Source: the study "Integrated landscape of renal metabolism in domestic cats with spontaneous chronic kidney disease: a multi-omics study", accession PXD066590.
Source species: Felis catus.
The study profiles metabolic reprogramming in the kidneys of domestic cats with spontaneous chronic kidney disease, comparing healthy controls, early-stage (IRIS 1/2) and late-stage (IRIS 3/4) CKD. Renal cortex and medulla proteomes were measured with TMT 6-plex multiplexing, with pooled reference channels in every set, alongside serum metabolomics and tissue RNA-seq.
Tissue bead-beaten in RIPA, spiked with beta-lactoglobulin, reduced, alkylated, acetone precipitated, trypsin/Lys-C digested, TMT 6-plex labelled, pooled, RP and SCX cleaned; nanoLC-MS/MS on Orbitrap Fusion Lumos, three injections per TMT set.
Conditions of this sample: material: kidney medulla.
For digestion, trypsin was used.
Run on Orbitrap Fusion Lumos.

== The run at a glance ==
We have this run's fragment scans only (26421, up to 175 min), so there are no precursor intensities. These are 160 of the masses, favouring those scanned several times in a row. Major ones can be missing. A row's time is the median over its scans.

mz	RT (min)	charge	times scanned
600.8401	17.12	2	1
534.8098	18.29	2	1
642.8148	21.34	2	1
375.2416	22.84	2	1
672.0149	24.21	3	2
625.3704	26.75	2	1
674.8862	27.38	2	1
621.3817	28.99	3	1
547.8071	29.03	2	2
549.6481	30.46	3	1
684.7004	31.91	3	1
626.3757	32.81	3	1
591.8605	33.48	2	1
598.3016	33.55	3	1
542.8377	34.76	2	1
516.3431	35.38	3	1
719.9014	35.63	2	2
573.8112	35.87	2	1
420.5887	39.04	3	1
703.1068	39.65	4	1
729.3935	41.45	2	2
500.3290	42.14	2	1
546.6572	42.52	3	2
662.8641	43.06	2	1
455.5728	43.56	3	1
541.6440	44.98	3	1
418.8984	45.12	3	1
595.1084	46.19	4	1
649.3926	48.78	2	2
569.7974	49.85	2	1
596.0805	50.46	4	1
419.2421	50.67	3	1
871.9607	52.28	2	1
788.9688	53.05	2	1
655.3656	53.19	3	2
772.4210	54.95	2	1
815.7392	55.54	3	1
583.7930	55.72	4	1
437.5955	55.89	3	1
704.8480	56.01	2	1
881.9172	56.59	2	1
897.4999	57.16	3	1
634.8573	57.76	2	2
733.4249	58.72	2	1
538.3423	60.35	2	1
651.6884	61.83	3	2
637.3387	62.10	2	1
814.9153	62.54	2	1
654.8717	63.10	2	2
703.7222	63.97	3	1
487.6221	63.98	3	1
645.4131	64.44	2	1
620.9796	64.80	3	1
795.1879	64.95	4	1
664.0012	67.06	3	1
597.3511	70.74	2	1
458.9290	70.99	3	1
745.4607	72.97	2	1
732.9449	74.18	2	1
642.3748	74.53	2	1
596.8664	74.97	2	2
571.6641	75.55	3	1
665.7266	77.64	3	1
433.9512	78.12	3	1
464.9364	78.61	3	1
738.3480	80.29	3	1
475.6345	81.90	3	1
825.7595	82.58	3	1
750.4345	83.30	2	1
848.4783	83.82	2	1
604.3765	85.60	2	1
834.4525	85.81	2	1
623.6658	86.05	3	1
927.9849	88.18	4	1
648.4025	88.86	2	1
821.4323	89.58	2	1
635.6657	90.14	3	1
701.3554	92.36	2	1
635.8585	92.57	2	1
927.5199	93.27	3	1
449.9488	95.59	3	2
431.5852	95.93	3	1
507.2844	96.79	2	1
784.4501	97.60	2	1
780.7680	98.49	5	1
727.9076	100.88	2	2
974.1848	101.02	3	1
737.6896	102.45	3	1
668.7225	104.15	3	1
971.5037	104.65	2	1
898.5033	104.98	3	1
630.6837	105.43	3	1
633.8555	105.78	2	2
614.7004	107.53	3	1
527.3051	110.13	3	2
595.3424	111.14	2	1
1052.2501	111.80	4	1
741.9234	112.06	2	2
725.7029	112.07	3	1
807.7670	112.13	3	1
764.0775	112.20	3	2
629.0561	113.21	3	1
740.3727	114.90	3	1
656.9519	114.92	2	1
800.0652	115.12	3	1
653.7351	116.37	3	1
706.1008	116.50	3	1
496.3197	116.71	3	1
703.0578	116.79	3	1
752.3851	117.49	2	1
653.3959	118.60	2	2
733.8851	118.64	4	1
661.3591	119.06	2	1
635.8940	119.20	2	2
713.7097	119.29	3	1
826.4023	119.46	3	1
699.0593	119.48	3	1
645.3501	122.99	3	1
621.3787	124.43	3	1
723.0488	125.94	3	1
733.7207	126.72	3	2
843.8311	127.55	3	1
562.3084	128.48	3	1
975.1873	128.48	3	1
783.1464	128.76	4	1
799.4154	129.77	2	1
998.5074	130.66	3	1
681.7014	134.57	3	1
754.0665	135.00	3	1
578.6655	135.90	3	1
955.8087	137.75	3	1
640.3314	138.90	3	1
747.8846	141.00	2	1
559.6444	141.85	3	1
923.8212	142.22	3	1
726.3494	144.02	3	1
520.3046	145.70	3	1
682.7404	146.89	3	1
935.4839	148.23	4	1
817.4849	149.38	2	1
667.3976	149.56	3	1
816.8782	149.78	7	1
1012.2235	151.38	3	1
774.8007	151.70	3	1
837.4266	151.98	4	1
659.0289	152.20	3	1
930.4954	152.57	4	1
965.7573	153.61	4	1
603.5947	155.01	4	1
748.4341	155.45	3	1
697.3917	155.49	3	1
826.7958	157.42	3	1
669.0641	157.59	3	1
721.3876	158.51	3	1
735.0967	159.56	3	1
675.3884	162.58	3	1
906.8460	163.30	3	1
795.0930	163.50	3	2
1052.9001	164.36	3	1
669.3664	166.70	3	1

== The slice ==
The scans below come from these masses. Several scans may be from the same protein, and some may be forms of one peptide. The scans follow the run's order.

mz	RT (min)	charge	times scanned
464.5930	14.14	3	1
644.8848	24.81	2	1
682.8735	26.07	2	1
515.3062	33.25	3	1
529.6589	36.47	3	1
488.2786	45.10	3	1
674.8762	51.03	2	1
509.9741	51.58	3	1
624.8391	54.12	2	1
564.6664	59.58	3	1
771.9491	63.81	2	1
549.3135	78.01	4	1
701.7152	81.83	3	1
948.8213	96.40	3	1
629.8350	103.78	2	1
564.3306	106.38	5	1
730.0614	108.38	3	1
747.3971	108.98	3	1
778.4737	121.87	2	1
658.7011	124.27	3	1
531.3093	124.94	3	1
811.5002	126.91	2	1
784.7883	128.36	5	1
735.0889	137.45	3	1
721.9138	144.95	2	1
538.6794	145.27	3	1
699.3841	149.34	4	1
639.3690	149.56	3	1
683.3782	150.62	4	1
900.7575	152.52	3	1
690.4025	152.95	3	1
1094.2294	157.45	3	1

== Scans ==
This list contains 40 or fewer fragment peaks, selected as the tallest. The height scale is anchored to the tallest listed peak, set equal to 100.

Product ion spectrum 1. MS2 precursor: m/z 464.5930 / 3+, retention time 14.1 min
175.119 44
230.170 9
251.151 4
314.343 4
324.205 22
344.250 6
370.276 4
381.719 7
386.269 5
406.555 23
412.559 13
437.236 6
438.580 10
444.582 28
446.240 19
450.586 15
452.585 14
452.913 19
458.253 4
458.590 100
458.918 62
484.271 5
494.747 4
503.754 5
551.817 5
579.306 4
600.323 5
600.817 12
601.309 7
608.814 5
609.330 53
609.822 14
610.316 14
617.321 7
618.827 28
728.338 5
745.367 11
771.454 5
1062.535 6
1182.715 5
Top candidate: [+229.1629]-RDEDK[+229.1629]DR
Reliability: 99%
Protein: Sodium/potassium-transporting ATPase subunit beta (ATP1B1, A0ABI7W9M3)
Matched peaks: 175.12 -> y1; 324.21 -> y3(2+); 381.72 -> y4(2+); 446.24 -> y5(2+); 503.75 -> y6(2+); 386.27 -> b1; 251.15 -> b2(2+); 745.37 -> b4; 551.82 -> b5(2+); 609.33 -> b6(2+); 437.24 -> y5-H2O(2+); 494.75 -> y6-H2O(2+); 484.27 -> b2-NH3; 728.34 -> b4-NH3; 600.32 -> b6-H2O(2+); 600.82 -> b6-NH3(2+); 458.59 -> parent-H2O(3+); 458.92 -> parent-NH3(3+); 230.17 -> intact tag

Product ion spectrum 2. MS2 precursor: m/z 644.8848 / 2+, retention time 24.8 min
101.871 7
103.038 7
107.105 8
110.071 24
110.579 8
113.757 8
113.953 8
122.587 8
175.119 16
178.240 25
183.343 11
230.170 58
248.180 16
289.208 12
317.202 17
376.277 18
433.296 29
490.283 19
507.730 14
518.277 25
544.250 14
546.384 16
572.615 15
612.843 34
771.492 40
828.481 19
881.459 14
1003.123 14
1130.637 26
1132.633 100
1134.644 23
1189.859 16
Top candidate: [+229.1629]-SNSPQLGK[+229.1629]
Reliability: 99%
Protein: Cubilin (CUBN, A0ABI7YTC7)
Matched peaks: 376.28 -> y1; 433.30 -> y2; 546.38 -> y3; 771.49 -> y5; 317.20 -> b1; 518.28 -> b3; 289.21 -> a1; 490.28 -> a3; 230.17 -> intact tag

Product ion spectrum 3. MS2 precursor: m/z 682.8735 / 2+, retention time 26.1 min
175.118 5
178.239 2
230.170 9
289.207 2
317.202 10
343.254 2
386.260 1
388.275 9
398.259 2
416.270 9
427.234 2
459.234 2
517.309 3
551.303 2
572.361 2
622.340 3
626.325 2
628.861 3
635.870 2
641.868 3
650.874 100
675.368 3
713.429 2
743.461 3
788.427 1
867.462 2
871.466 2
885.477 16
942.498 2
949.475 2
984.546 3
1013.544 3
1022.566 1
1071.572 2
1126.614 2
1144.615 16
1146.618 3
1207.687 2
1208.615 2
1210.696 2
Top candidate: [+229.1629]-SVPSM[+15.9949]TSAALR
Reliability: 90%
Protein: NADP-dependent oxidoreductase domain-containing protein (A0ABI7ZPU9)
Matched peaks: 175.12 -> y1; 517.31 -> y5; 949.48 -> y9; 317.20 -> b1; 416.27 -> b2; 788.43 -> y8-CH4SO; 885.48 -> y9-CH4SO; 984.55 -> y10-CH4SO; 398.26 -> b2-H2O; 871.47 -> b7-CH4SO; 1013.54 -> b9-CH4SO; 289.21 -> a1; 388.28 -> a2; 650.87 -> parent-CH4SO(2+); 230.17 -> intact tag

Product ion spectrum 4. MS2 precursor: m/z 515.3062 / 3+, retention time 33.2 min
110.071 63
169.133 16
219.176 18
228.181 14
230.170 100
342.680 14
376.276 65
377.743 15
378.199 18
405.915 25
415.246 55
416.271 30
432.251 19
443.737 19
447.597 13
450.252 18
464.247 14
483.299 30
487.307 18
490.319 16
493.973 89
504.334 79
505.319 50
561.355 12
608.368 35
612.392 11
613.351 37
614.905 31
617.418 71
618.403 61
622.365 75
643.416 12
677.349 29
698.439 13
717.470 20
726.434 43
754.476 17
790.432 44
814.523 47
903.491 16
Top candidate: [+229.1629]-SM[+15.9949]VNLHIQK[+229.1629]
Reliability: 98%
Protein: CDGSH iron-sulfur domain-containing protein 2 (CISD1, A0ABI7Z8T9)
Matched peaks: 376.28 -> y1; 504.33 -> y2; 617.42 -> y3; 754.48 -> y4; 377.74 -> y4(2+); 677.35 -> b4; 790.43 -> b5; 464.25 -> b6(2+); 487.31 -> y2-NH3; 613.35 -> b4-CH4SO; 726.43 -> b5-CH4SO; 493.97 -> parent-CH4SO(3+); 110.07 -> immonium H; 230.17 -> intact tag

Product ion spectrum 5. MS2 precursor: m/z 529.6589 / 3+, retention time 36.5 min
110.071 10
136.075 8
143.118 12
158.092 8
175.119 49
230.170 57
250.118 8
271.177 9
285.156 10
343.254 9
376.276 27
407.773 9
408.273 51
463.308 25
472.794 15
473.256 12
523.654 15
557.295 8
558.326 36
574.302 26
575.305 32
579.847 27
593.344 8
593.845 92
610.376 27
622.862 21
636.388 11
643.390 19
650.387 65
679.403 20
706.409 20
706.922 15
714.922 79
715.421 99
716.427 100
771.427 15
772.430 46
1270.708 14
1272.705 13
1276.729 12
Top candidate: [+229.1629]-LK[+229.1629]DENGALIR
Reliability: 99%
Protein: Protein phosphatase 1 regulatory subunit (PPP1R12A, A0ABI7X415)
Matched peaks: 175.12 -> y1; 643.39 -> y6; 772.43 -> y7; 622.86 -> y9(2+); 343.25 -> b1; 408.27 -> b3(2+); 472.79 -> b4(2+); 558.33 -> b6(2+); 593.85 -> b7(2+); 650.39 -> b8(2+); 706.92 -> b9(2+); 158.09 -> y1-NH3; 271.18 -> y2-NH3; 523.65 -> parent-H2O(3+); 230.17 -> intact tag

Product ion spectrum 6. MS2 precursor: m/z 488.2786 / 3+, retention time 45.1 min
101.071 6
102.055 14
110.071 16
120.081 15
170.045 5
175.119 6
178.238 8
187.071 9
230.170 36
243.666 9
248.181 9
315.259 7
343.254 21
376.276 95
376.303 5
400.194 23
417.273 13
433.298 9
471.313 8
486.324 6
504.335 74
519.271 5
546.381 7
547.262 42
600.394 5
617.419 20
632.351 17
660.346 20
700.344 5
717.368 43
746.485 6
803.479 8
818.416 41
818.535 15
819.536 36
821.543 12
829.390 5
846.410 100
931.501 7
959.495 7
Top candidate: RNEFLGELQK[+229.1629]
Reliability: 99%
Protein: Septin 11 (SEPTIN11, A0ABI8A0Q8)
Matched peaks: 376.28 -> y1; 504.34 -> y2; 617.42 -> y3; 803.48 -> y5; 400.19 -> b3; 547.26 -> b4; 660.35 -> b5; 717.37 -> b6; 846.41 -> b7; 959.50 -> b8; 486.32 -> y2-H2O; 600.39 -> y3-NH3; 700.34 -> b6-NH3; 829.39 -> b7-NH3; 519.27 -> a4; 632.35 -> a5; 818.42 -> a7; 931.50 -> a8; 187.07 -> internal-GE; 101.07 -> immonium Q; 102.06 -> immonium E; 120.08 -> immonium F; 230.17 -> intact tag

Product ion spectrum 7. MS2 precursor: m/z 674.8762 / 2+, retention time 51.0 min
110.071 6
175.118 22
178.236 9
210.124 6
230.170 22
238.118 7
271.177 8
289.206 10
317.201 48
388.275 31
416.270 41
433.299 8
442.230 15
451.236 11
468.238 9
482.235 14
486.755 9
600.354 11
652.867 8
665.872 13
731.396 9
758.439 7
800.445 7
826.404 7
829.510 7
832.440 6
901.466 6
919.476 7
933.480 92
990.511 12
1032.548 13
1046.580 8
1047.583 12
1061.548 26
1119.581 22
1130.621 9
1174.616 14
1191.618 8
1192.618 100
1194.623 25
Against scan 3, this peptide measures about 15.99 Da lighter. Shared peaks include that scan's b1, b2 and y1. Shifted by that mass: that scan's y9 to 933.48.
Top candidate: [+229.1629]-SVPSMTSAALR
Reliability: 99%
Protein: NADP-dependent oxidoreductase domain-containing protein (A0ABI7ZPU9)
Matched peaks: 175.12 -> y1; 933.48 -> y9; 1032.55 -> y10; 317.20 -> b1; 416.27 -> b2; 600.35 -> b4; 731.40 -> b5; 832.44 -> b6; 919.48 -> b7; 990.51 -> b8; 1061.55 -> b9; 271.18 -> y2-NH3; 901.47 -> b7-H2O; 289.21 -> a1; 388.28 -> a2; 665.87 -> parent-H2O(2+); 230.17 -> intact tag

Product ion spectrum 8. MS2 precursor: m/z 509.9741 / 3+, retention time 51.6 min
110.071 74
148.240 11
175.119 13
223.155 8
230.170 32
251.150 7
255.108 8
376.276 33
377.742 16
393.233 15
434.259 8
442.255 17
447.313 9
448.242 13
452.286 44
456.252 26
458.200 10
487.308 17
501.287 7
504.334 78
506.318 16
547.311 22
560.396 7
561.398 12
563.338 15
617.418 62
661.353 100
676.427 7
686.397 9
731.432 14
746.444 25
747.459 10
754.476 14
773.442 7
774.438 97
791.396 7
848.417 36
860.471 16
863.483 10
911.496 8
Compared with scan 4, this peptide measures about 16.00 Da lighter. Shared peaks include scan 4's y1, y2, y3, y4 and y4(2+). Moved by the same mass, divided by the ion's charge: that scan's b4 to 661.35, b5 to 774.44, b6(2+) to 456.25.
Top candidate: [+229.1629]-SMVNLHIQK[+229.1629]
Reliability: 99%
Protein: CDGSH iron-sulfur domain-containing protein 2 (CISD1, A0ABI7Z8T9)
Matched peaks: 376.28 -> y1; 504.33 -> y2; 617.42 -> y3; 754.48 -> y4; 377.74 -> y4(2+); 448.24 -> b2; 547.31 -> b3; 661.35 -> b4; 774.44 -> b5; 911.50 -> b6; 456.25 -> b6(2+); 487.31 -> y2-NH3; 746.44 -> a5; 223.16 -> internal-LH-CO; 251.15 -> internal-LH; 110.07 -> immonium H; 230.17 -> intact tag

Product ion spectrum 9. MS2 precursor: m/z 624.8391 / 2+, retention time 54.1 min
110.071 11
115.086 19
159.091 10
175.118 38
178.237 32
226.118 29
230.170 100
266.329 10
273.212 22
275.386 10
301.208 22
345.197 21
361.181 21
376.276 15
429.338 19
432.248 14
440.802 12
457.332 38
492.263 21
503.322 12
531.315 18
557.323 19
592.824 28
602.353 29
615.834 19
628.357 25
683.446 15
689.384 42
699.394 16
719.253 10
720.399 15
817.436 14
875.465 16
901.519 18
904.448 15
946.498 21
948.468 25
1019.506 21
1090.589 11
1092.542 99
Top candidate: [+229.1629]-AMVASWAQR
Reliability: 99%
Protein: N-ribosyldihydronicotinamide:quinone dehydrogenase 2 (NQO2, A0ABI7XSZ0)
Matched peaks: 175.12 -> y1; 817.44 -> y7; 948.47 -> y8; 301.21 -> b1; 432.25 -> b2; 531.32 -> b3; 602.35 -> b4; 689.38 -> b5; 875.47 -> b6; 946.50 -> b7; 273.21 -> a1; 503.32 -> a3; 615.83 -> parent-H2O(2+); 159.09 -> immonium W; 230.17 -> intact tag

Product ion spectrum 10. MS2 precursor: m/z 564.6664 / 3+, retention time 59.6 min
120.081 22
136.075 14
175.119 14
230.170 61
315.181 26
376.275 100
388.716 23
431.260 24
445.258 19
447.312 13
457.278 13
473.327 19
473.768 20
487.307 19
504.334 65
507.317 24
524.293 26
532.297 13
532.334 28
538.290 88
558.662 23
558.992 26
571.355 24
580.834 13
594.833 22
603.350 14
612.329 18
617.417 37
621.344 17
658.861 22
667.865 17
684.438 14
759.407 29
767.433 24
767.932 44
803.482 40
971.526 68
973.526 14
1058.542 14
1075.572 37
Against scan 6, the neutral mass is about 229.16 Da heavier. Shared peaks include scan 6's y1, y2, y3 and y5. Moved by the same mass: that scan's b7 to 1075.57.
Top candidate: [+229.1629]-RNEFLGELQK[+229.1629]
Reliability: 99%
Protein: Septin 11 (SEPTIN11, A0ABI8A0Q8)
Matched peaks: 376.28 -> y1; 504.33 -> y2; 617.42 -> y3; 803.48 -> y5; 315.18 -> b3(2+); 388.72 -> b4(2+); 445.26 -> b5(2+); 473.77 -> b6(2+); 1075.57 -> b7; 538.29 -> b7(2+); 594.83 -> b8(2+); 658.86 -> b9(2+); 487.31 -> y2-NH3; 612.33 -> b3-NH3; 1058.54 -> b7-NH3; 558.66 -> parent-H2O(3+); 558.99 -> parent-NH3(3+); 120.08 -> immonium F; 230.17 -> intact tag

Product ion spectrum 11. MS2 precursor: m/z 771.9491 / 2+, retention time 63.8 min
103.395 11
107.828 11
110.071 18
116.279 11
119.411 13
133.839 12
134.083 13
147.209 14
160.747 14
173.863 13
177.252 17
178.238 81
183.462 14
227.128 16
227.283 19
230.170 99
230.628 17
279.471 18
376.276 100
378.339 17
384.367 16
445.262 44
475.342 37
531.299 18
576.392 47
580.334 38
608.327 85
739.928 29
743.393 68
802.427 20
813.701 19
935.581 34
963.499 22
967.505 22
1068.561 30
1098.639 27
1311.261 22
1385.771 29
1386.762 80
Top candidate: [+229.1629]-GGTYYPVTVK[+229.1629]
Reliability: 99%
Protein: methylcrotonoyl-CoA carboxylase (MCCC2, A0ABI8ABF5)
Matched peaks: 376.28 -> y1; 475.34 -> y2; 576.39 -> y3; 935.58 -> y6; 1098.64 -> y7; 445.26 -> b3; 608.33 -> b4; 967.51 -> b7; 1068.56 -> b8; 580.33 -> a4; 230.17 -> intact tag

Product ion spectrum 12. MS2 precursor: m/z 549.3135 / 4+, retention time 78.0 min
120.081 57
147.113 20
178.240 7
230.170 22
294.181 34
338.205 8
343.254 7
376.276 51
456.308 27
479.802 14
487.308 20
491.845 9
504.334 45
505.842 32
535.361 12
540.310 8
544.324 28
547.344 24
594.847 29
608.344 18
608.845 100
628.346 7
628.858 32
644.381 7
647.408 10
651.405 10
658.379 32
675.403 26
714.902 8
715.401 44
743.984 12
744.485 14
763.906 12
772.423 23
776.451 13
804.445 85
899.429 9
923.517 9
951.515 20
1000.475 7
Top candidate: [+229.1629]-K[+229.1629]ELEEEVNNFQK[+229.1629]
Reliability: 99%
Protein: Septin 11 (SEPTIN11, A0ABI8A0Q8)
Matched peaks: 376.28 -> y1; 504.33 -> y2; 651.41 -> y3; 479.80 -> b4(2+); 544.32 -> b5(2+); 608.85 -> b6(2+); 658.38 -> b7(2+); 715.40 -> b8(2+); 772.42 -> b9(2+); 487.31 -> y2-NH3; 763.91 -> b9-NH3(2+); 120.08 -> immonium F; 230.17 -> intact tag

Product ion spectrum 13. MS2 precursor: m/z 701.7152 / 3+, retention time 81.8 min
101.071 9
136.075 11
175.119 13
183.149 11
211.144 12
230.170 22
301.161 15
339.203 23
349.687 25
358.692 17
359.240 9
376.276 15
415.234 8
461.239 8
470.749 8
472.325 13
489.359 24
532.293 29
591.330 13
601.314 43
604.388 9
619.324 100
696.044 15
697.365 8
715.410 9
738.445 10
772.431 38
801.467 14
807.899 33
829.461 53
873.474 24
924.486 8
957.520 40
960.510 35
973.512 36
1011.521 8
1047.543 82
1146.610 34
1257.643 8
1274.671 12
Top candidate: [+229.1629]-SSQSPLQVSSTGNELAIR
Reliability: 99%
Protein: Cubilin (CUBN, A0ABI7YTC7)
Matched peaks: 175.12 -> y1; 359.24 -> y3; 472.33 -> y4; 715.41 -> y6; 772.43 -> y7; 873.47 -> y8; 960.51 -> y9; 1047.54 -> y10; 1146.61 -> y11; 1274.67 -> y12; 532.29 -> b3; 619.32 -> b4; 829.46 -> b6; 957.52 -> b7; 1257.64 -> y12-NH3; 601.31 -> b4-H2O; 591.33 -> a4; 801.47 -> a6; 183.15 -> internal-PL-CO; 211.14 -> internal-PL; 339.20 -> internal-PLQ; 101.07 -> immonium Q; 230.17 -> intact tag

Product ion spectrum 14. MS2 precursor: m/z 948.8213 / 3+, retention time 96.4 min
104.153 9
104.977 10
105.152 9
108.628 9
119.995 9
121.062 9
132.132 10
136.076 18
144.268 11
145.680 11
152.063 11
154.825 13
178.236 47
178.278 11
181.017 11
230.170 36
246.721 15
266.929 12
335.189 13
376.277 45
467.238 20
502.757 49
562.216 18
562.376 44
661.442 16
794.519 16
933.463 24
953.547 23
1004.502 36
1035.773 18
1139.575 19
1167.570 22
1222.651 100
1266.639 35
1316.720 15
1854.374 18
Top candidate: unidentified

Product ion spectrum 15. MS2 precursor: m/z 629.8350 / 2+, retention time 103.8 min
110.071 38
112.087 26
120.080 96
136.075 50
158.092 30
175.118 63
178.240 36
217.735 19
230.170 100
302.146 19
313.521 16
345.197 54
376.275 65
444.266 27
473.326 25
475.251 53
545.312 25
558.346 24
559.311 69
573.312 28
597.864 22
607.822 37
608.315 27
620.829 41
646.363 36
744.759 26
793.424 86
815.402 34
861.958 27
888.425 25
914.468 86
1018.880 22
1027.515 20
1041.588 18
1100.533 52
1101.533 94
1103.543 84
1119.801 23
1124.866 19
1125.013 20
Top candidate: [+229.1629]-DVTTFFSGR
Reliability: 99%
Protein: Arf-GAP domain-containing protein (ARFGAP1, A0ABI7WFX5)
Matched peaks: 175.12 -> y1; 815.40 -> y7; 914.47 -> y8; 345.20 -> b1; 444.27 -> b2; 545.31 -> b3; 646.36 -> b4; 793.42 -> b5; 1027.52 -> b7; 158.09 -> y1-NH3; 302.15 -> y3-NH3; 620.83 -> parent-H2O(2+); 112.09 -> immonium R-NH3; 120.08 -> immonium F; 230.17 -> intact tag

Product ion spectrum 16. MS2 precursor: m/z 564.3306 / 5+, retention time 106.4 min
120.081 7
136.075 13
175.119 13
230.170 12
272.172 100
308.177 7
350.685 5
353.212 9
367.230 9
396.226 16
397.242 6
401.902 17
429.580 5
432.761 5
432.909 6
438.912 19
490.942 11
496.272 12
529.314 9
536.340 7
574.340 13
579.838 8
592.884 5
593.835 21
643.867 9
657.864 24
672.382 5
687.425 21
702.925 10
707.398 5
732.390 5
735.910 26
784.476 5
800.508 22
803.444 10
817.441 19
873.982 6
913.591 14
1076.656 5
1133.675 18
Top candidate: [+229.1629]-HEFGK[+229.1629]EQVGYLLLTK[+229.1629]DPR
Reliability: 99%
Protein: Alpha-1-acid glycoprotein (ORM1, A0ABI7WZE4)
Matched peaks: 175.12 -> y1; 272.17 -> y2; 536.34 -> y7(2+); 592.88 -> y8(2+); 702.93 -> y10(2+); 367.23 -> b1; 496.27 -> b2; 350.69 -> b4(2+); 529.31 -> b5(2+); 353.21 -> b5(3+); 593.84 -> b6(2+); 396.23 -> b6(3+); 657.86 -> b7(2+); 438.91 -> b7(3+); 707.40 -> b8(2+); 735.91 -> b9(2+); 490.94 -> b9(3+); 817.44 -> b10(2+); 873.98 -> b11(2+); 574.34 -> internal-TK[+229.1629]D; 687.43 -> internal-LTK[+229.1629]D; 120.08 -> immonium F; 136.08 -> immonium Y; 230.17 -> intact tag

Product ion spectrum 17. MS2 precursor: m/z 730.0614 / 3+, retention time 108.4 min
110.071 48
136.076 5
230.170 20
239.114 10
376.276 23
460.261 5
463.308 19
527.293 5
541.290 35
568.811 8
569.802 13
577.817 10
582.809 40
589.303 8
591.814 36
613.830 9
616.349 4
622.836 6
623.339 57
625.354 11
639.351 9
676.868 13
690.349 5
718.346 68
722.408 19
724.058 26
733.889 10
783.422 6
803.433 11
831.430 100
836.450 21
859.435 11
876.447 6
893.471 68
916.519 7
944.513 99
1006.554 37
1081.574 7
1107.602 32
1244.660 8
Top candidate: [+229.1629]-TEEEIIHTLGNVC[+57.0215]SK[+229.1629]
Reliability: 99%
Protein: Prosaposin (PSAP, A0ABI7YHN0)
Matched peaks: 376.28 -> y1; 463.31 -> y2; 623.34 -> y3; 722.41 -> y4; 836.45 -> y5; 893.47 -> y6; 1006.55 -> y7; 1107.60 -> y8; 1244.66 -> y9; 622.84 -> y9(2+); 460.26 -> b2; 589.30 -> b3; 718.35 -> b4; 831.43 -> b5; 944.51 -> b6; 1081.57 -> b7; 541.29 -> b7(2+); 591.81 -> b8(2+); 676.87 -> b10(2+); 733.89 -> b11(2+); 783.42 -> b12(2+); 876.45 -> y6-NH3; 613.83 -> y9-H2O(2+); 582.81 -> b8-H2O(2+); 639.35 -> b9-H2O(2+); 690.35 -> a4; 803.43 -> a5; 916.52 -> a6; 724.06 -> parent-H2O(3+); 239.11 -> internal-HT; 110.07 -> immonium H; 230.17 -> intact tag

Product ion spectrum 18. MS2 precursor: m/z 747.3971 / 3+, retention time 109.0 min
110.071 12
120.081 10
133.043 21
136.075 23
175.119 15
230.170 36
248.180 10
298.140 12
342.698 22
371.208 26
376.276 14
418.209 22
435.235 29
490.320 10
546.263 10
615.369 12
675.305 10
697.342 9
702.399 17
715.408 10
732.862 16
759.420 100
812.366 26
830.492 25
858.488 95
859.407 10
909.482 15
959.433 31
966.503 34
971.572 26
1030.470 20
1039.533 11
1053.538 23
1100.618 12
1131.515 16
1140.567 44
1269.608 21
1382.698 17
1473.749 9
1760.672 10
Top candidate: [+229.1629]-VTGQSGVIESSGYPTLPYR
Reliability: 99%
Protein: Cubilin (CUBN, A0ABI7YTC7)
Matched peaks: 175.12 -> y1; 435.24 -> y3; 909.48 -> y7; 966.50 -> y8; 1053.54 -> y9; 1140.57 -> y10; 1269.61 -> y11; 1382.70 -> y12; 615.37 -> b4; 702.40 -> b5; 759.42 -> b6; 858.49 -> b7; 971.57 -> b8; 1100.62 -> b9; 418.21 -> y3-NH3; 830.49 -> a7; 136.08 -> immonium Y; 230.17 -> intact tag

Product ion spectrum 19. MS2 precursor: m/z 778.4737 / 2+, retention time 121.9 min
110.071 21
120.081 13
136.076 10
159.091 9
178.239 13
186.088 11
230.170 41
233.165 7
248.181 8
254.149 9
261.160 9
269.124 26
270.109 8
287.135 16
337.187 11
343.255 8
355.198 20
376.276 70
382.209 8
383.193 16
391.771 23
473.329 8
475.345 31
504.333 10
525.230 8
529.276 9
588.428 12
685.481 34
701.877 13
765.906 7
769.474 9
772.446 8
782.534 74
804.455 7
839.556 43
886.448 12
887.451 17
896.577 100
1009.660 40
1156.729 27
Top candidate: QGTIFLGGPPLVK[+229.1629]
Reliability: 99%
Protein: a variant or close relative of methylcrotonoyl-CoA carboxylase (MCCC2, A0ABI8ABF5)
Matched peaks: 376.28 -> y1; 475.35 -> y2; 588.43 -> y3; 685.48 -> y4; 782.53 -> y5; 839.56 -> y6; 896.58 -> y7; 1009.66 -> y8; 1156.73 -> y9; 186.09 -> b2; 287.14 -> b3; 269.12 -> b3-H2O; 270.11 -> b3-NH3; 382.21 -> b4-H2O; 383.19 -> b4-NH3; 529.28 -> b5-H2O; 769.47 -> parent-H2O(2+); 233.17 -> internal-IF-CO; 261.16 -> internal-IF; 120.08 -> immonium F; 230.17 -> intact tag

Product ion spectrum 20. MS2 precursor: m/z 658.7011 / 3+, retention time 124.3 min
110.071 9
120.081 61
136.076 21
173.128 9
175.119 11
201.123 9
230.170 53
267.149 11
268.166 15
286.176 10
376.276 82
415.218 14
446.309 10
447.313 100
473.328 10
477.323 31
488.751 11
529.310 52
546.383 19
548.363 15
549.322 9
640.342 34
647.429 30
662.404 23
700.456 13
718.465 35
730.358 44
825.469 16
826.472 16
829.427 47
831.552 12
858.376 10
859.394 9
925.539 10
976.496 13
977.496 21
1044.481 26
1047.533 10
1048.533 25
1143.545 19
Top candidate: VSVMGGEQAANVLATVAK[+229.1629]
Reliability: 99%
Protein: methylcrotonoyl-CoA carboxylase (MCCC2, A0ABI8ABF5)
Matched peaks: 376.28 -> y1; 447.31 -> y2; 546.38 -> y3; 647.43 -> y4; 718.47 -> y5; 831.55 -> y6; 286.18 -> b3; 859.39 -> b9; 1044.48 -> b11; 1143.55 -> b12; 700.46 -> y5-H2O; 268.17 -> b3-H2O; 230.17 -> intact tag

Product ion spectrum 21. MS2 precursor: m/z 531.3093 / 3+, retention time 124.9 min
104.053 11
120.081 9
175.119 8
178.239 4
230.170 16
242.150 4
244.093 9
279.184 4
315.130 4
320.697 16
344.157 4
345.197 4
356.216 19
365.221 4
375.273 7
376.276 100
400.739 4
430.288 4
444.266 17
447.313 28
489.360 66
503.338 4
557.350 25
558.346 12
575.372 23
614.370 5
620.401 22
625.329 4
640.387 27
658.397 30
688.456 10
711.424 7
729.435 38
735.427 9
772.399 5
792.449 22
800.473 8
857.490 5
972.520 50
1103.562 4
Top candidate: [+229.1629]-DVITAAGDMLK[+229.1629]
Reliability: 99%
Protein: Prosaposin (PSAP, A0ABI7YHN0)
Matched peaks: 376.28 -> y1; 489.36 -> y2; 620.40 -> y3; 735.43 -> y4; 792.45 -> y5; 345.20 -> b1; 444.27 -> b2; 557.35 -> b3; 658.40 -> b4; 729.44 -> b5; 800.47 -> b6; 857.49 -> b7; 972.52 -> b8; 1103.56 -> b9; 640.39 -> b4-H2O; 711.42 -> b5-H2O; 244.09 -> internal-AGD; 315.13 -> internal-AAGD; 104.05 -> immonium M; 230.17 -> intact tag

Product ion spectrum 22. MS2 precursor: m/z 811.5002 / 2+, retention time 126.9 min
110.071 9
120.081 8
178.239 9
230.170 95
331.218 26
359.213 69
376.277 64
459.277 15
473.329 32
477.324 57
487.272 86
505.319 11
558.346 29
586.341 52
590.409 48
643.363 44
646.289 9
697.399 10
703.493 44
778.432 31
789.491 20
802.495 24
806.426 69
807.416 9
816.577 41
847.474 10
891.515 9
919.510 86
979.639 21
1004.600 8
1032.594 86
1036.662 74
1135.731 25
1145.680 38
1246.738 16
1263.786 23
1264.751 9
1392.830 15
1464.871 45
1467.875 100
Top candidate: [+229.1629]-EQVGYLLLTK[+229.1629]
Reliability: 99%
Protein: Alpha-1-acid glycoprotein (ORM1, A0ABI7WZE4)
Matched peaks: 376.28 -> y1; 477.32 -> y2; 590.41 -> y3; 703.49 -> y4; 816.58 -> y5; 979.64 -> y6; 1036.66 -> y7; 1135.73 -> y8; 1263.79 -> y9; 359.21 -> b1; 487.27 -> b2; 586.34 -> b3; 643.36 -> b4; 806.43 -> b5; 919.51 -> b6; 1032.59 -> b7; 1145.68 -> b8; 1246.74 -> b9; 331.22 -> a1; 459.28 -> a2; 558.35 -> a3; 778.43 -> a5; 891.52 -> a6; 1004.60 -> a7; 802.50 -> parent-H2O(2+); 230.17 -> intact tag

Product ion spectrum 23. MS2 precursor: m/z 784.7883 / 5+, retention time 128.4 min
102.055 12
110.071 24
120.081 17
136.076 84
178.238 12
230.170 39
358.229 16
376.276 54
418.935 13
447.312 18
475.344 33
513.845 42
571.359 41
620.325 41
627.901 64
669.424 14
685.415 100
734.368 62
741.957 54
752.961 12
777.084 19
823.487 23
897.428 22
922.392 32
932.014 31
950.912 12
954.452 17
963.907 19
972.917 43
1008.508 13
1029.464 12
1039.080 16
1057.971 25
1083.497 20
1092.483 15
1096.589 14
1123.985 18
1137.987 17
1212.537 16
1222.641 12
Top candidate: [+229.1629]-QFDNYGEEFTMHDTIGC[+57.0215]YLDIDK[+229.1629]GHVK[+229.1629]
Reliability: 99%
Protein: ATP-dependent RNA helicase (DDX1, A0ABI7X6H9)
Matched peaks: 376.28 -> y1; 475.34 -> y2; 669.42 -> y4; 513.85 -> y5(2+); 571.36 -> y6(2+); 627.90 -> y7(2+); 418.94 -> y7(3+); 685.42 -> y8(2+); 741.96 -> y9(2+); 823.49 -> y10(2+); 932.01 -> y12(2+); 1039.08 -> y14(2+); 1096.59 -> y15(2+); 777.08 -> y16(3+); 1008.51 -> y22(3+); 358.23 -> b1; 620.33 -> b3; 734.37 -> b4; 897.43 -> b5; 954.45 -> b6; 1083.50 -> b7; 1212.54 -> b8; 922.39 -> b13(2+); 972.92 -> b14(2+); 1029.46 -> b15(2+); 1057.97 -> b16(2+); 1137.99 -> b17(2+); 963.91 -> b14-H2O(2+); 102.06 -> immonium E; 110.07 -> immonium H; 120.08 -> immonium F; 136.08 -> immonium Y; 230.17 -> intact tag

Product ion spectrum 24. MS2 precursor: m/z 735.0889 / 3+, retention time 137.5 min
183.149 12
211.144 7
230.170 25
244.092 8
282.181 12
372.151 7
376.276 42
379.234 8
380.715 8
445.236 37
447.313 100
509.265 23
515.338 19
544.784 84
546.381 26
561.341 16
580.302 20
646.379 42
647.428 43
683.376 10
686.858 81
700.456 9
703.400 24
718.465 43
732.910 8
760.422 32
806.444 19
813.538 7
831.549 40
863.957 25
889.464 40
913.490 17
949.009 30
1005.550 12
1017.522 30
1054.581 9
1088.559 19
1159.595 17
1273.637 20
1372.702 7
Relative to scan 20, this peptide measures about 229.16 Da heavier. The peaks in common include that scan's y1, y2, y3, y4, y5 and y6. Shifted by that mass: that scan's b3 to 515.34, b9 to 1088.56, b11 to 1273.64, b12 to 1372.70.
Top candidate: [+229.1629]-VSVMGGEQAANVLATVAK[+229.1629]
Reliability: 99%
Protein: methylcrotonoyl-CoA carboxylase (MCCC2, A0ABI8ABF5)
Matched peaks: 376.28 -> y1; 447.31 -> y2; 546.38 -> y3; 647.43 -> y4; 718.47 -> y5; 831.55 -> y6; 515.34 -> b3; 646.38 -> b4; 703.40 -> b5; 760.42 -> b6; 889.46 -> b7; 1017.52 -> b8; 1088.56 -> b9; 1159.60 -> b10; 1273.64 -> b11; 1372.70 -> b12; 700.46 -> y5-H2O; 813.54 -> y6-H2O; 244.09 -> internal-GGE; 372.15 -> internal-GGEQ; 230.17 -> intact tag

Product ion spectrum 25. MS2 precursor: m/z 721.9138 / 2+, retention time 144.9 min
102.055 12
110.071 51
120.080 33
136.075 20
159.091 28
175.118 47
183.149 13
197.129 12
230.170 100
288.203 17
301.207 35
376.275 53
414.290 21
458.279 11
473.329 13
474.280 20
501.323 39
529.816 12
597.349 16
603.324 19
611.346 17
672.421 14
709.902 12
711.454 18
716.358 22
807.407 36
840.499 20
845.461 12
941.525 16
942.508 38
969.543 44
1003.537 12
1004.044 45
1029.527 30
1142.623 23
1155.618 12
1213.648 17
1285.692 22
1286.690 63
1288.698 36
Top candidate: [+229.1629]-ALSPLEEWLR
Reliability: 99%
Protein: Valine--tRNA ligase (VARS1, A0ABI7Y7N7)
Matched peaks: 175.12 -> y1; 288.20 -> y2; 474.28 -> y3; 603.32 -> y4; 845.46 -> y6; 942.51 -> y7; 1029.53 -> y8; 1142.62 -> y9; 301.21 -> b1; 414.29 -> b2; 501.32 -> b3; 711.45 -> b5; 840.50 -> b6; 969.54 -> b7; 1155.62 -> b8; 473.33 -> a3; 102.06 -> immonium E; 159.09 -> immonium W; 230.17 -> intact tag

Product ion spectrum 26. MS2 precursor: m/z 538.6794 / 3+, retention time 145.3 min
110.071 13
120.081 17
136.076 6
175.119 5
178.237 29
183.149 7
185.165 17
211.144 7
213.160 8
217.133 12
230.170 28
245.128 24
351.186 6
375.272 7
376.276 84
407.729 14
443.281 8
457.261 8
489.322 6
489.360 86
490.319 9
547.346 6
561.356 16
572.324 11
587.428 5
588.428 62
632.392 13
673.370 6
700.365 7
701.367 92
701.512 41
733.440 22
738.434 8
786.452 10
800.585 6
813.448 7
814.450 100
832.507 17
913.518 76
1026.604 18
Top candidate: [+229.1629]-NVEELVIVLK[+229.1629]
Reliability: 99%
Protein: Coatomer subunit beta (COPB1, A0ABI7YM31)
Matched peaks: 376.28 -> y1; 489.36 -> y2; 588.43 -> y3; 701.51 -> y4; 800.59 -> y5; 443.28 -> b2; 572.32 -> b3; 701.37 -> b4; 814.45 -> b5; 913.52 -> b6; 1026.60 -> b7; 673.37 -> a4; 786.45 -> a5; 185.17 -> internal-LV-CO; 213.16 -> internal-LV; 230.17 -> intact tag

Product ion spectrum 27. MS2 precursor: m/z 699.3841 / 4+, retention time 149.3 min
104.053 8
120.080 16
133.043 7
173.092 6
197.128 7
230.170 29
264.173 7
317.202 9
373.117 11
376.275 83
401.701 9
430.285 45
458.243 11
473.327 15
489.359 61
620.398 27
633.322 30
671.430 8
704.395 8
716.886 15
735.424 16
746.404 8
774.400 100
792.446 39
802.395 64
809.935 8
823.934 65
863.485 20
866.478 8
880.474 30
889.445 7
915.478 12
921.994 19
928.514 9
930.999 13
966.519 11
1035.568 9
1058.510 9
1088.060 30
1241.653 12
Relative to scan 21, this peptide measures about 1202.60 Da heavier. Shared peaks include that scan's y1, y2, y3, y4 and y5.
Top candidate: [+229.1629]-SLPC[+57.0215]DIC[+57.0215]K[+229.1629]DVITAAGDMLK[+229.1629]
Reliability: 99%
Protein: Prosaposin (PSAP, A0ABI7YHN0)
Matched peaks: 376.28 -> y1; 489.36 -> y2; 620.40 -> y3; 735.42 -> y4; 792.45 -> y5; 863.49 -> y6; 1035.57 -> y8; 317.20 -> b1; 430.29 -> b2; 802.40 -> b5; 915.48 -> b6; 716.89 -> b8(2+); 774.40 -> b9(2+); 823.93 -> b10(2+); 880.47 -> b11(2+); 931.00 -> b12(2+); 966.52 -> b13(2+); 1088.06 -> b16(2+); 921.99 -> b12-H2O(2+); 173.09 -> internal-TA; 373.12 -> internal-PC[+57.0215]D; 633.32 -> internal-C[+57.0215]K[+229.1629]D; 746.40 -> internal-DIC[+57.0215]K[+229.1629]; 104.05 -> immonium M; 133.04 -> immonium C(cam); 230.17 -> intact tag

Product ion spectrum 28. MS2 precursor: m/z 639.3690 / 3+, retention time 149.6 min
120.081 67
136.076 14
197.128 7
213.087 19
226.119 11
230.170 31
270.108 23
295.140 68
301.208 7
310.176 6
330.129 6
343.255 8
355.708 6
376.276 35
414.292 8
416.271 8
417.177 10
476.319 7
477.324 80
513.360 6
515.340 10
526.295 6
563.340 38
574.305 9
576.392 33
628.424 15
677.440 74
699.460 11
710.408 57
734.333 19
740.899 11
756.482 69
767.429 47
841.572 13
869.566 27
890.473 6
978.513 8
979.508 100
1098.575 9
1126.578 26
Top candidate: [+229.1629]-SVFFGPDFITVTK[+229.1629]
Reliability: 99%
Protein: NFU1 iron-sulfur cluster scaffold (NFU1, A0ABI7ZC78)
Matched peaks: 376.28 -> y1; 477.32 -> y2; 576.39 -> y3; 677.44 -> y4; 416.27 -> b2; 563.34 -> b3; 710.41 -> b4; 767.43 -> b5; 979.51 -> b7; 1126.58 -> b8; 213.09 -> internal-PD; 270.11 -> internal-GPD; 417.18 -> internal-FGPD; 120.08 -> immonium F; 230.17 -> intact tag

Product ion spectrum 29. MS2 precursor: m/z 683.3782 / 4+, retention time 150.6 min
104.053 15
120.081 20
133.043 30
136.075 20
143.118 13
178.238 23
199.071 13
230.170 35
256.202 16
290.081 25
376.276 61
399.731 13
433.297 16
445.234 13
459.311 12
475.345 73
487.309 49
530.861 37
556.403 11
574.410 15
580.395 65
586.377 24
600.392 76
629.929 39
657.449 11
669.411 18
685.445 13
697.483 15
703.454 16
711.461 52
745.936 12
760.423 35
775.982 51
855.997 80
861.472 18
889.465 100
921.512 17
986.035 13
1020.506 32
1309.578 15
Top candidate: [+229.1629]-ASVLC[+57.0215]EMC[+57.0215]EYVVK[+229.1629]EVVK[+229.1629]
Reliability: 99%
Protein: Prosaposin (PSAP, A0ABI7YHN0)
Matched peaks: 376.28 -> y1; 475.35 -> y2; 574.41 -> y3; 703.45 -> y4; 530.86 -> y5(2+); 580.40 -> y6(2+); 629.93 -> y7(2+); 711.46 -> y8(2+); 775.98 -> y9(2+); 856.00 -> y10(2+); 921.51 -> y11(2+); 986.04 -> y12(2+); 487.31 -> b3; 600.39 -> b4; 760.42 -> b5; 889.47 -> b6; 1020.51 -> b7; 1309.58 -> b9; 556.40 -> y3-H2O; 685.45 -> y4-H2O; 459.31 -> a3; 861.47 -> a6; 290.08 -> internal-C[+57.0215]E; 586.38 -> internal-VK[+229.1629]E; 104.05 -> immonium M; 133.04 -> immonium C(cam); 136.08 -> immonium Y; 230.17 -> intact tag

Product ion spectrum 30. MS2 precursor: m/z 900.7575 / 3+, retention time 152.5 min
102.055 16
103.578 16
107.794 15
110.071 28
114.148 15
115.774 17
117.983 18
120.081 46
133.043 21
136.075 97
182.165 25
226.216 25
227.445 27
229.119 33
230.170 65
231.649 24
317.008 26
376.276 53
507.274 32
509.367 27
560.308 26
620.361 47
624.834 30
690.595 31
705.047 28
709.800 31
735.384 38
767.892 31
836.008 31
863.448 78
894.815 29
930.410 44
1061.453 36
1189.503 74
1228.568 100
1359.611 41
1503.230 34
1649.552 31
Top candidate: [+229.1629]-NYIN[+0.9840]QYSDIAVQMMMHMQPR
Reliability: 90%
Protein: Prosaposin (PSAP, A0ABI7YHN0)
Matched peaks: 930.41 -> y7; 1061.45 -> y8; 1189.50 -> y9; 1359.61 -> y11; 507.27 -> b2; 620.36 -> b3; 735.38 -> b4; 863.45 -> b5; 1228.57 -> b8; 229.12 -> internal-IN[+0.9840]; 110.07 -> immonium H; 136.08 -> immonium Y; 230.17 -> intact tag

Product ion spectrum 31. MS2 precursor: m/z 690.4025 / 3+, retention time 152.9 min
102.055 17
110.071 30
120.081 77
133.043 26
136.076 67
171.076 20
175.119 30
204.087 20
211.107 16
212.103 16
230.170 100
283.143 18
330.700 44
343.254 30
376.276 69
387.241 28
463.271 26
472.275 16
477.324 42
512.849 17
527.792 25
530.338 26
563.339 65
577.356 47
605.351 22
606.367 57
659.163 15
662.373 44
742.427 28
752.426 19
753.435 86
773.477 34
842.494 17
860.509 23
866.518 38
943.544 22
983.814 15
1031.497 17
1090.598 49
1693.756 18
Top candidate: [+229.1629]-FSVPLSTELIFETK[+229.1629]
Reliability: 99%
Protein: MICOS complex subunit (APOOL, A0ABI7VTV2)
Matched peaks: 376.28 -> y1; 477.32 -> y2; 606.37 -> y3; 753.44 -> y4; 866.52 -> y5; 605.35 -> y8(2+); 563.34 -> b3; 773.48 -> b5; 860.51 -> b6; 1090.60 -> b8; 842.49 -> b6-H2O; 943.54 -> b7-H2O; 102.06 -> immonium E; 120.08 -> immonium F; 230.17 -> intact tag

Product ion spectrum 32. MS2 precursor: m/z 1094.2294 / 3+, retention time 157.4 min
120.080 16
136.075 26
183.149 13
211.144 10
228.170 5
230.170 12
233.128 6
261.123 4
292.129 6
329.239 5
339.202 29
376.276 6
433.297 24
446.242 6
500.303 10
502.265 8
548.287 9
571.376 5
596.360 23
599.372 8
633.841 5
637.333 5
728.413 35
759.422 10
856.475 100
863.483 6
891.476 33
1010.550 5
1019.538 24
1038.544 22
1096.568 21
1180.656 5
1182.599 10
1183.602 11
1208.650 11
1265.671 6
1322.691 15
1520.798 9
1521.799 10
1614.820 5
Top candidate: [+229.1629]-VGNVEYFGLGGYAGFPLQYYPYYGK[+229.1629]
Reliability: 99%
Protein: Sodium/potassium-transporting ATPase subunit beta (ATP1B1, A0ABI7W9M3)
Matched peaks: 376.28 -> y1; 433.30 -> y2; 596.36 -> y3; 759.42 -> y4; 856.48 -> y5; 1019.54 -> y6; 1182.60 -> y7; 1520.80 -> y10; 329.24 -> b1; 500.30 -> b3; 599.37 -> b4; 728.41 -> b5; 891.48 -> b6; 1038.54 -> b7; 1208.65 -> b9; 1265.67 -> b10; 1322.69 -> b11; 571.38 -> a4; 863.48 -> a6; 1010.55 -> a7; 1180.66 -> a9; 183.15 -> internal-PL-CO; 211.14 -> internal-PL; 233.13 -> internal-YP-CO; 261.12 -> internal-YP; 292.13 -> internal-QY; 339.20 -> internal-PLQ; 502.27 -> internal-PLQY; 120.08 -> immonium F; 136.08 -> immonium Y; 230.17 -> intact tag; 1183.60 -> y7 13C; 1521.80 -> y10 13C

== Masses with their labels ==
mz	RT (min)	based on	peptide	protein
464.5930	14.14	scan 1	[+229.1629]-RDEDK[+229.1629]DR	ATP1B1
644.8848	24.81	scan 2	[+229.1629]-SNSPQLGK[+229.1629]	CUBN
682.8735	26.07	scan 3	[+229.1629]-SVPSM[+15.9949]TSAALR	NADP-dependent oxidoreductase domain-containing protein (A0ABI7ZPU9)
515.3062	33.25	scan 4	[+229.1629]-SM[+15.9949]VNLHIQK[+229.1629]	CISD1
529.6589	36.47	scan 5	[+229.1629]-LK[+229.1629]DENGALIR	PPP1R12A
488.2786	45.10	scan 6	RNEFLGELQK[+229.1629]	SEPTIN11
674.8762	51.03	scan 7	[+229.1629]-SVPSMTSAALR	NADP-dependent oxidoreductase domain-containing protein (A0ABI7ZPU9)
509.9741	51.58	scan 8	[+229.1629]-SMVNLHIQK[+229.1629]	CISD1
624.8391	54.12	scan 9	[+229.1629]-AMVASWAQR	NQO2
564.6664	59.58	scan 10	[+229.1629]-RNEFLGELQK[+229.1629]	SEPTIN11
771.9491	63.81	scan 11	[+229.1629]-GGTYYPVTVK[+229.1629]	MCCC2
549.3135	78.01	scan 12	[+229.1629]-K[+229.1629]ELEEEVNNFQK[+229.1629]	SEPTIN11
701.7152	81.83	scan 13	[+229.1629]-SSQSPLQVSSTGNELAIR	CUBN
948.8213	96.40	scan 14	unknown	-
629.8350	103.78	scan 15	[+229.1629]-DVTTFFSGR	ARFGAP1
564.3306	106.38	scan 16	[+229.1629]-HEFGK[+229.1629]EQVGYLLLTK[+229.1629]DPR	ORM1
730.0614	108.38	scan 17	[+229.1629]-TEEEIIHTLGNVC[+57.0215]SK[+229.1629]	PSAP
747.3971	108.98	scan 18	[+229.1629]-VTGQSGVIESSGYPTLPYR	CUBN
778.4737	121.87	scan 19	QGTIFLGGPPLVK[+229.1629]	a variant or close relative of MCCC2
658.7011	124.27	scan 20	VSVMGGEQAANVLATVAK[+229.1629]	MCCC2
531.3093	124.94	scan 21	[+229.1629]-DVITAAGDMLK[+229.1629]	PSAP
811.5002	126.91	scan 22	[+229.1629]-EQVGYLLLTK[+229.1629]	ORM1
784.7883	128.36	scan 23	[+229.1629]-QFDNYGEEFTMHDTIGC[+57.0215]YLDIDK[+229.1629]GHVK[+229.1629]	DDX1
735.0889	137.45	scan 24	[+229.1629]-VSVMGGEQAANVLATVAK[+229.1629]	MCCC2
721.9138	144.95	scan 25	[+229.1629]-ALSPLEEWLR	VARS1
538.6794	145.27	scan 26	[+229.1629]-NVEELVIVLK[+229.1629]	COPB1
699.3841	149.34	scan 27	[+229.1629]-SLPC[+57.0215]DIC[+57.0215]K[+229.1629]DVITAAGDMLK[+229.1629]	PSAP
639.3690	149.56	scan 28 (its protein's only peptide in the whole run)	[+229.1629]-SVFFGPDFITVTK[+229.1629]	NFU1 (rests on one peptide)
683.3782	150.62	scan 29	[+229.1629]-ASVLC[+57.0215]EMC[+57.0215]EYVVK[+229.1629]EVVK[+229.1629]	PSAP
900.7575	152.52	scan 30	[+229.1629]-NYIN[+0.9840]QYSDIAVQMMMHMQPR	PSAP
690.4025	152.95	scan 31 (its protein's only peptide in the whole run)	[+229.1629]-FSVPLSTELIFETK[+229.1629]	APOOL (rests on one peptide)
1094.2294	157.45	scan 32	[+229.1629]-VGNVEYFGLGGYAGFPLQYYPYYGK[+229.1629]	ATP1B1

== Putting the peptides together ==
- Scans 1 and 32: 2 peptides of Sodium/potassium-transporting ATPase subunit beta (ATP1B1, A0ABI7W9M3). These scans cover residues 217-248 of its 303 residues.
- Scans 2, 13 and 18: 3 peptides of Cubilin (CUBN, A0ABI7YTC7). These scans cover residues 1467-1484, 2337-2355 and 2515-2522 of its 3620 residues.
- Scans 6, 10 and 12: 2 peptides of Septin 11 (SEPTIN11, A0ABI8A0Q8). These scans cover residues 484-493 and 543-554 of its 586 residues.
- Scans 11, 19, 20 and 24: 3 peptides of methylcrotonoyl-CoA carboxylase (MCCC2, A0ABI8ABF5) or of its close relatives.
- Scans 16 and 22: 2 peptides of Alpha-1-acid glycoprotein (ORM1, A0ABI7WZE4). These scans cover residues 109-126 of its 201 residues.
- Scans 17, 21, 27, 29 and 30: 5 peptides of Prosaposin (PSAP, A0ABI7YHN0). These scans cover residues 107-125, 290-309, 358-374 and 381-395 of its 571 residues.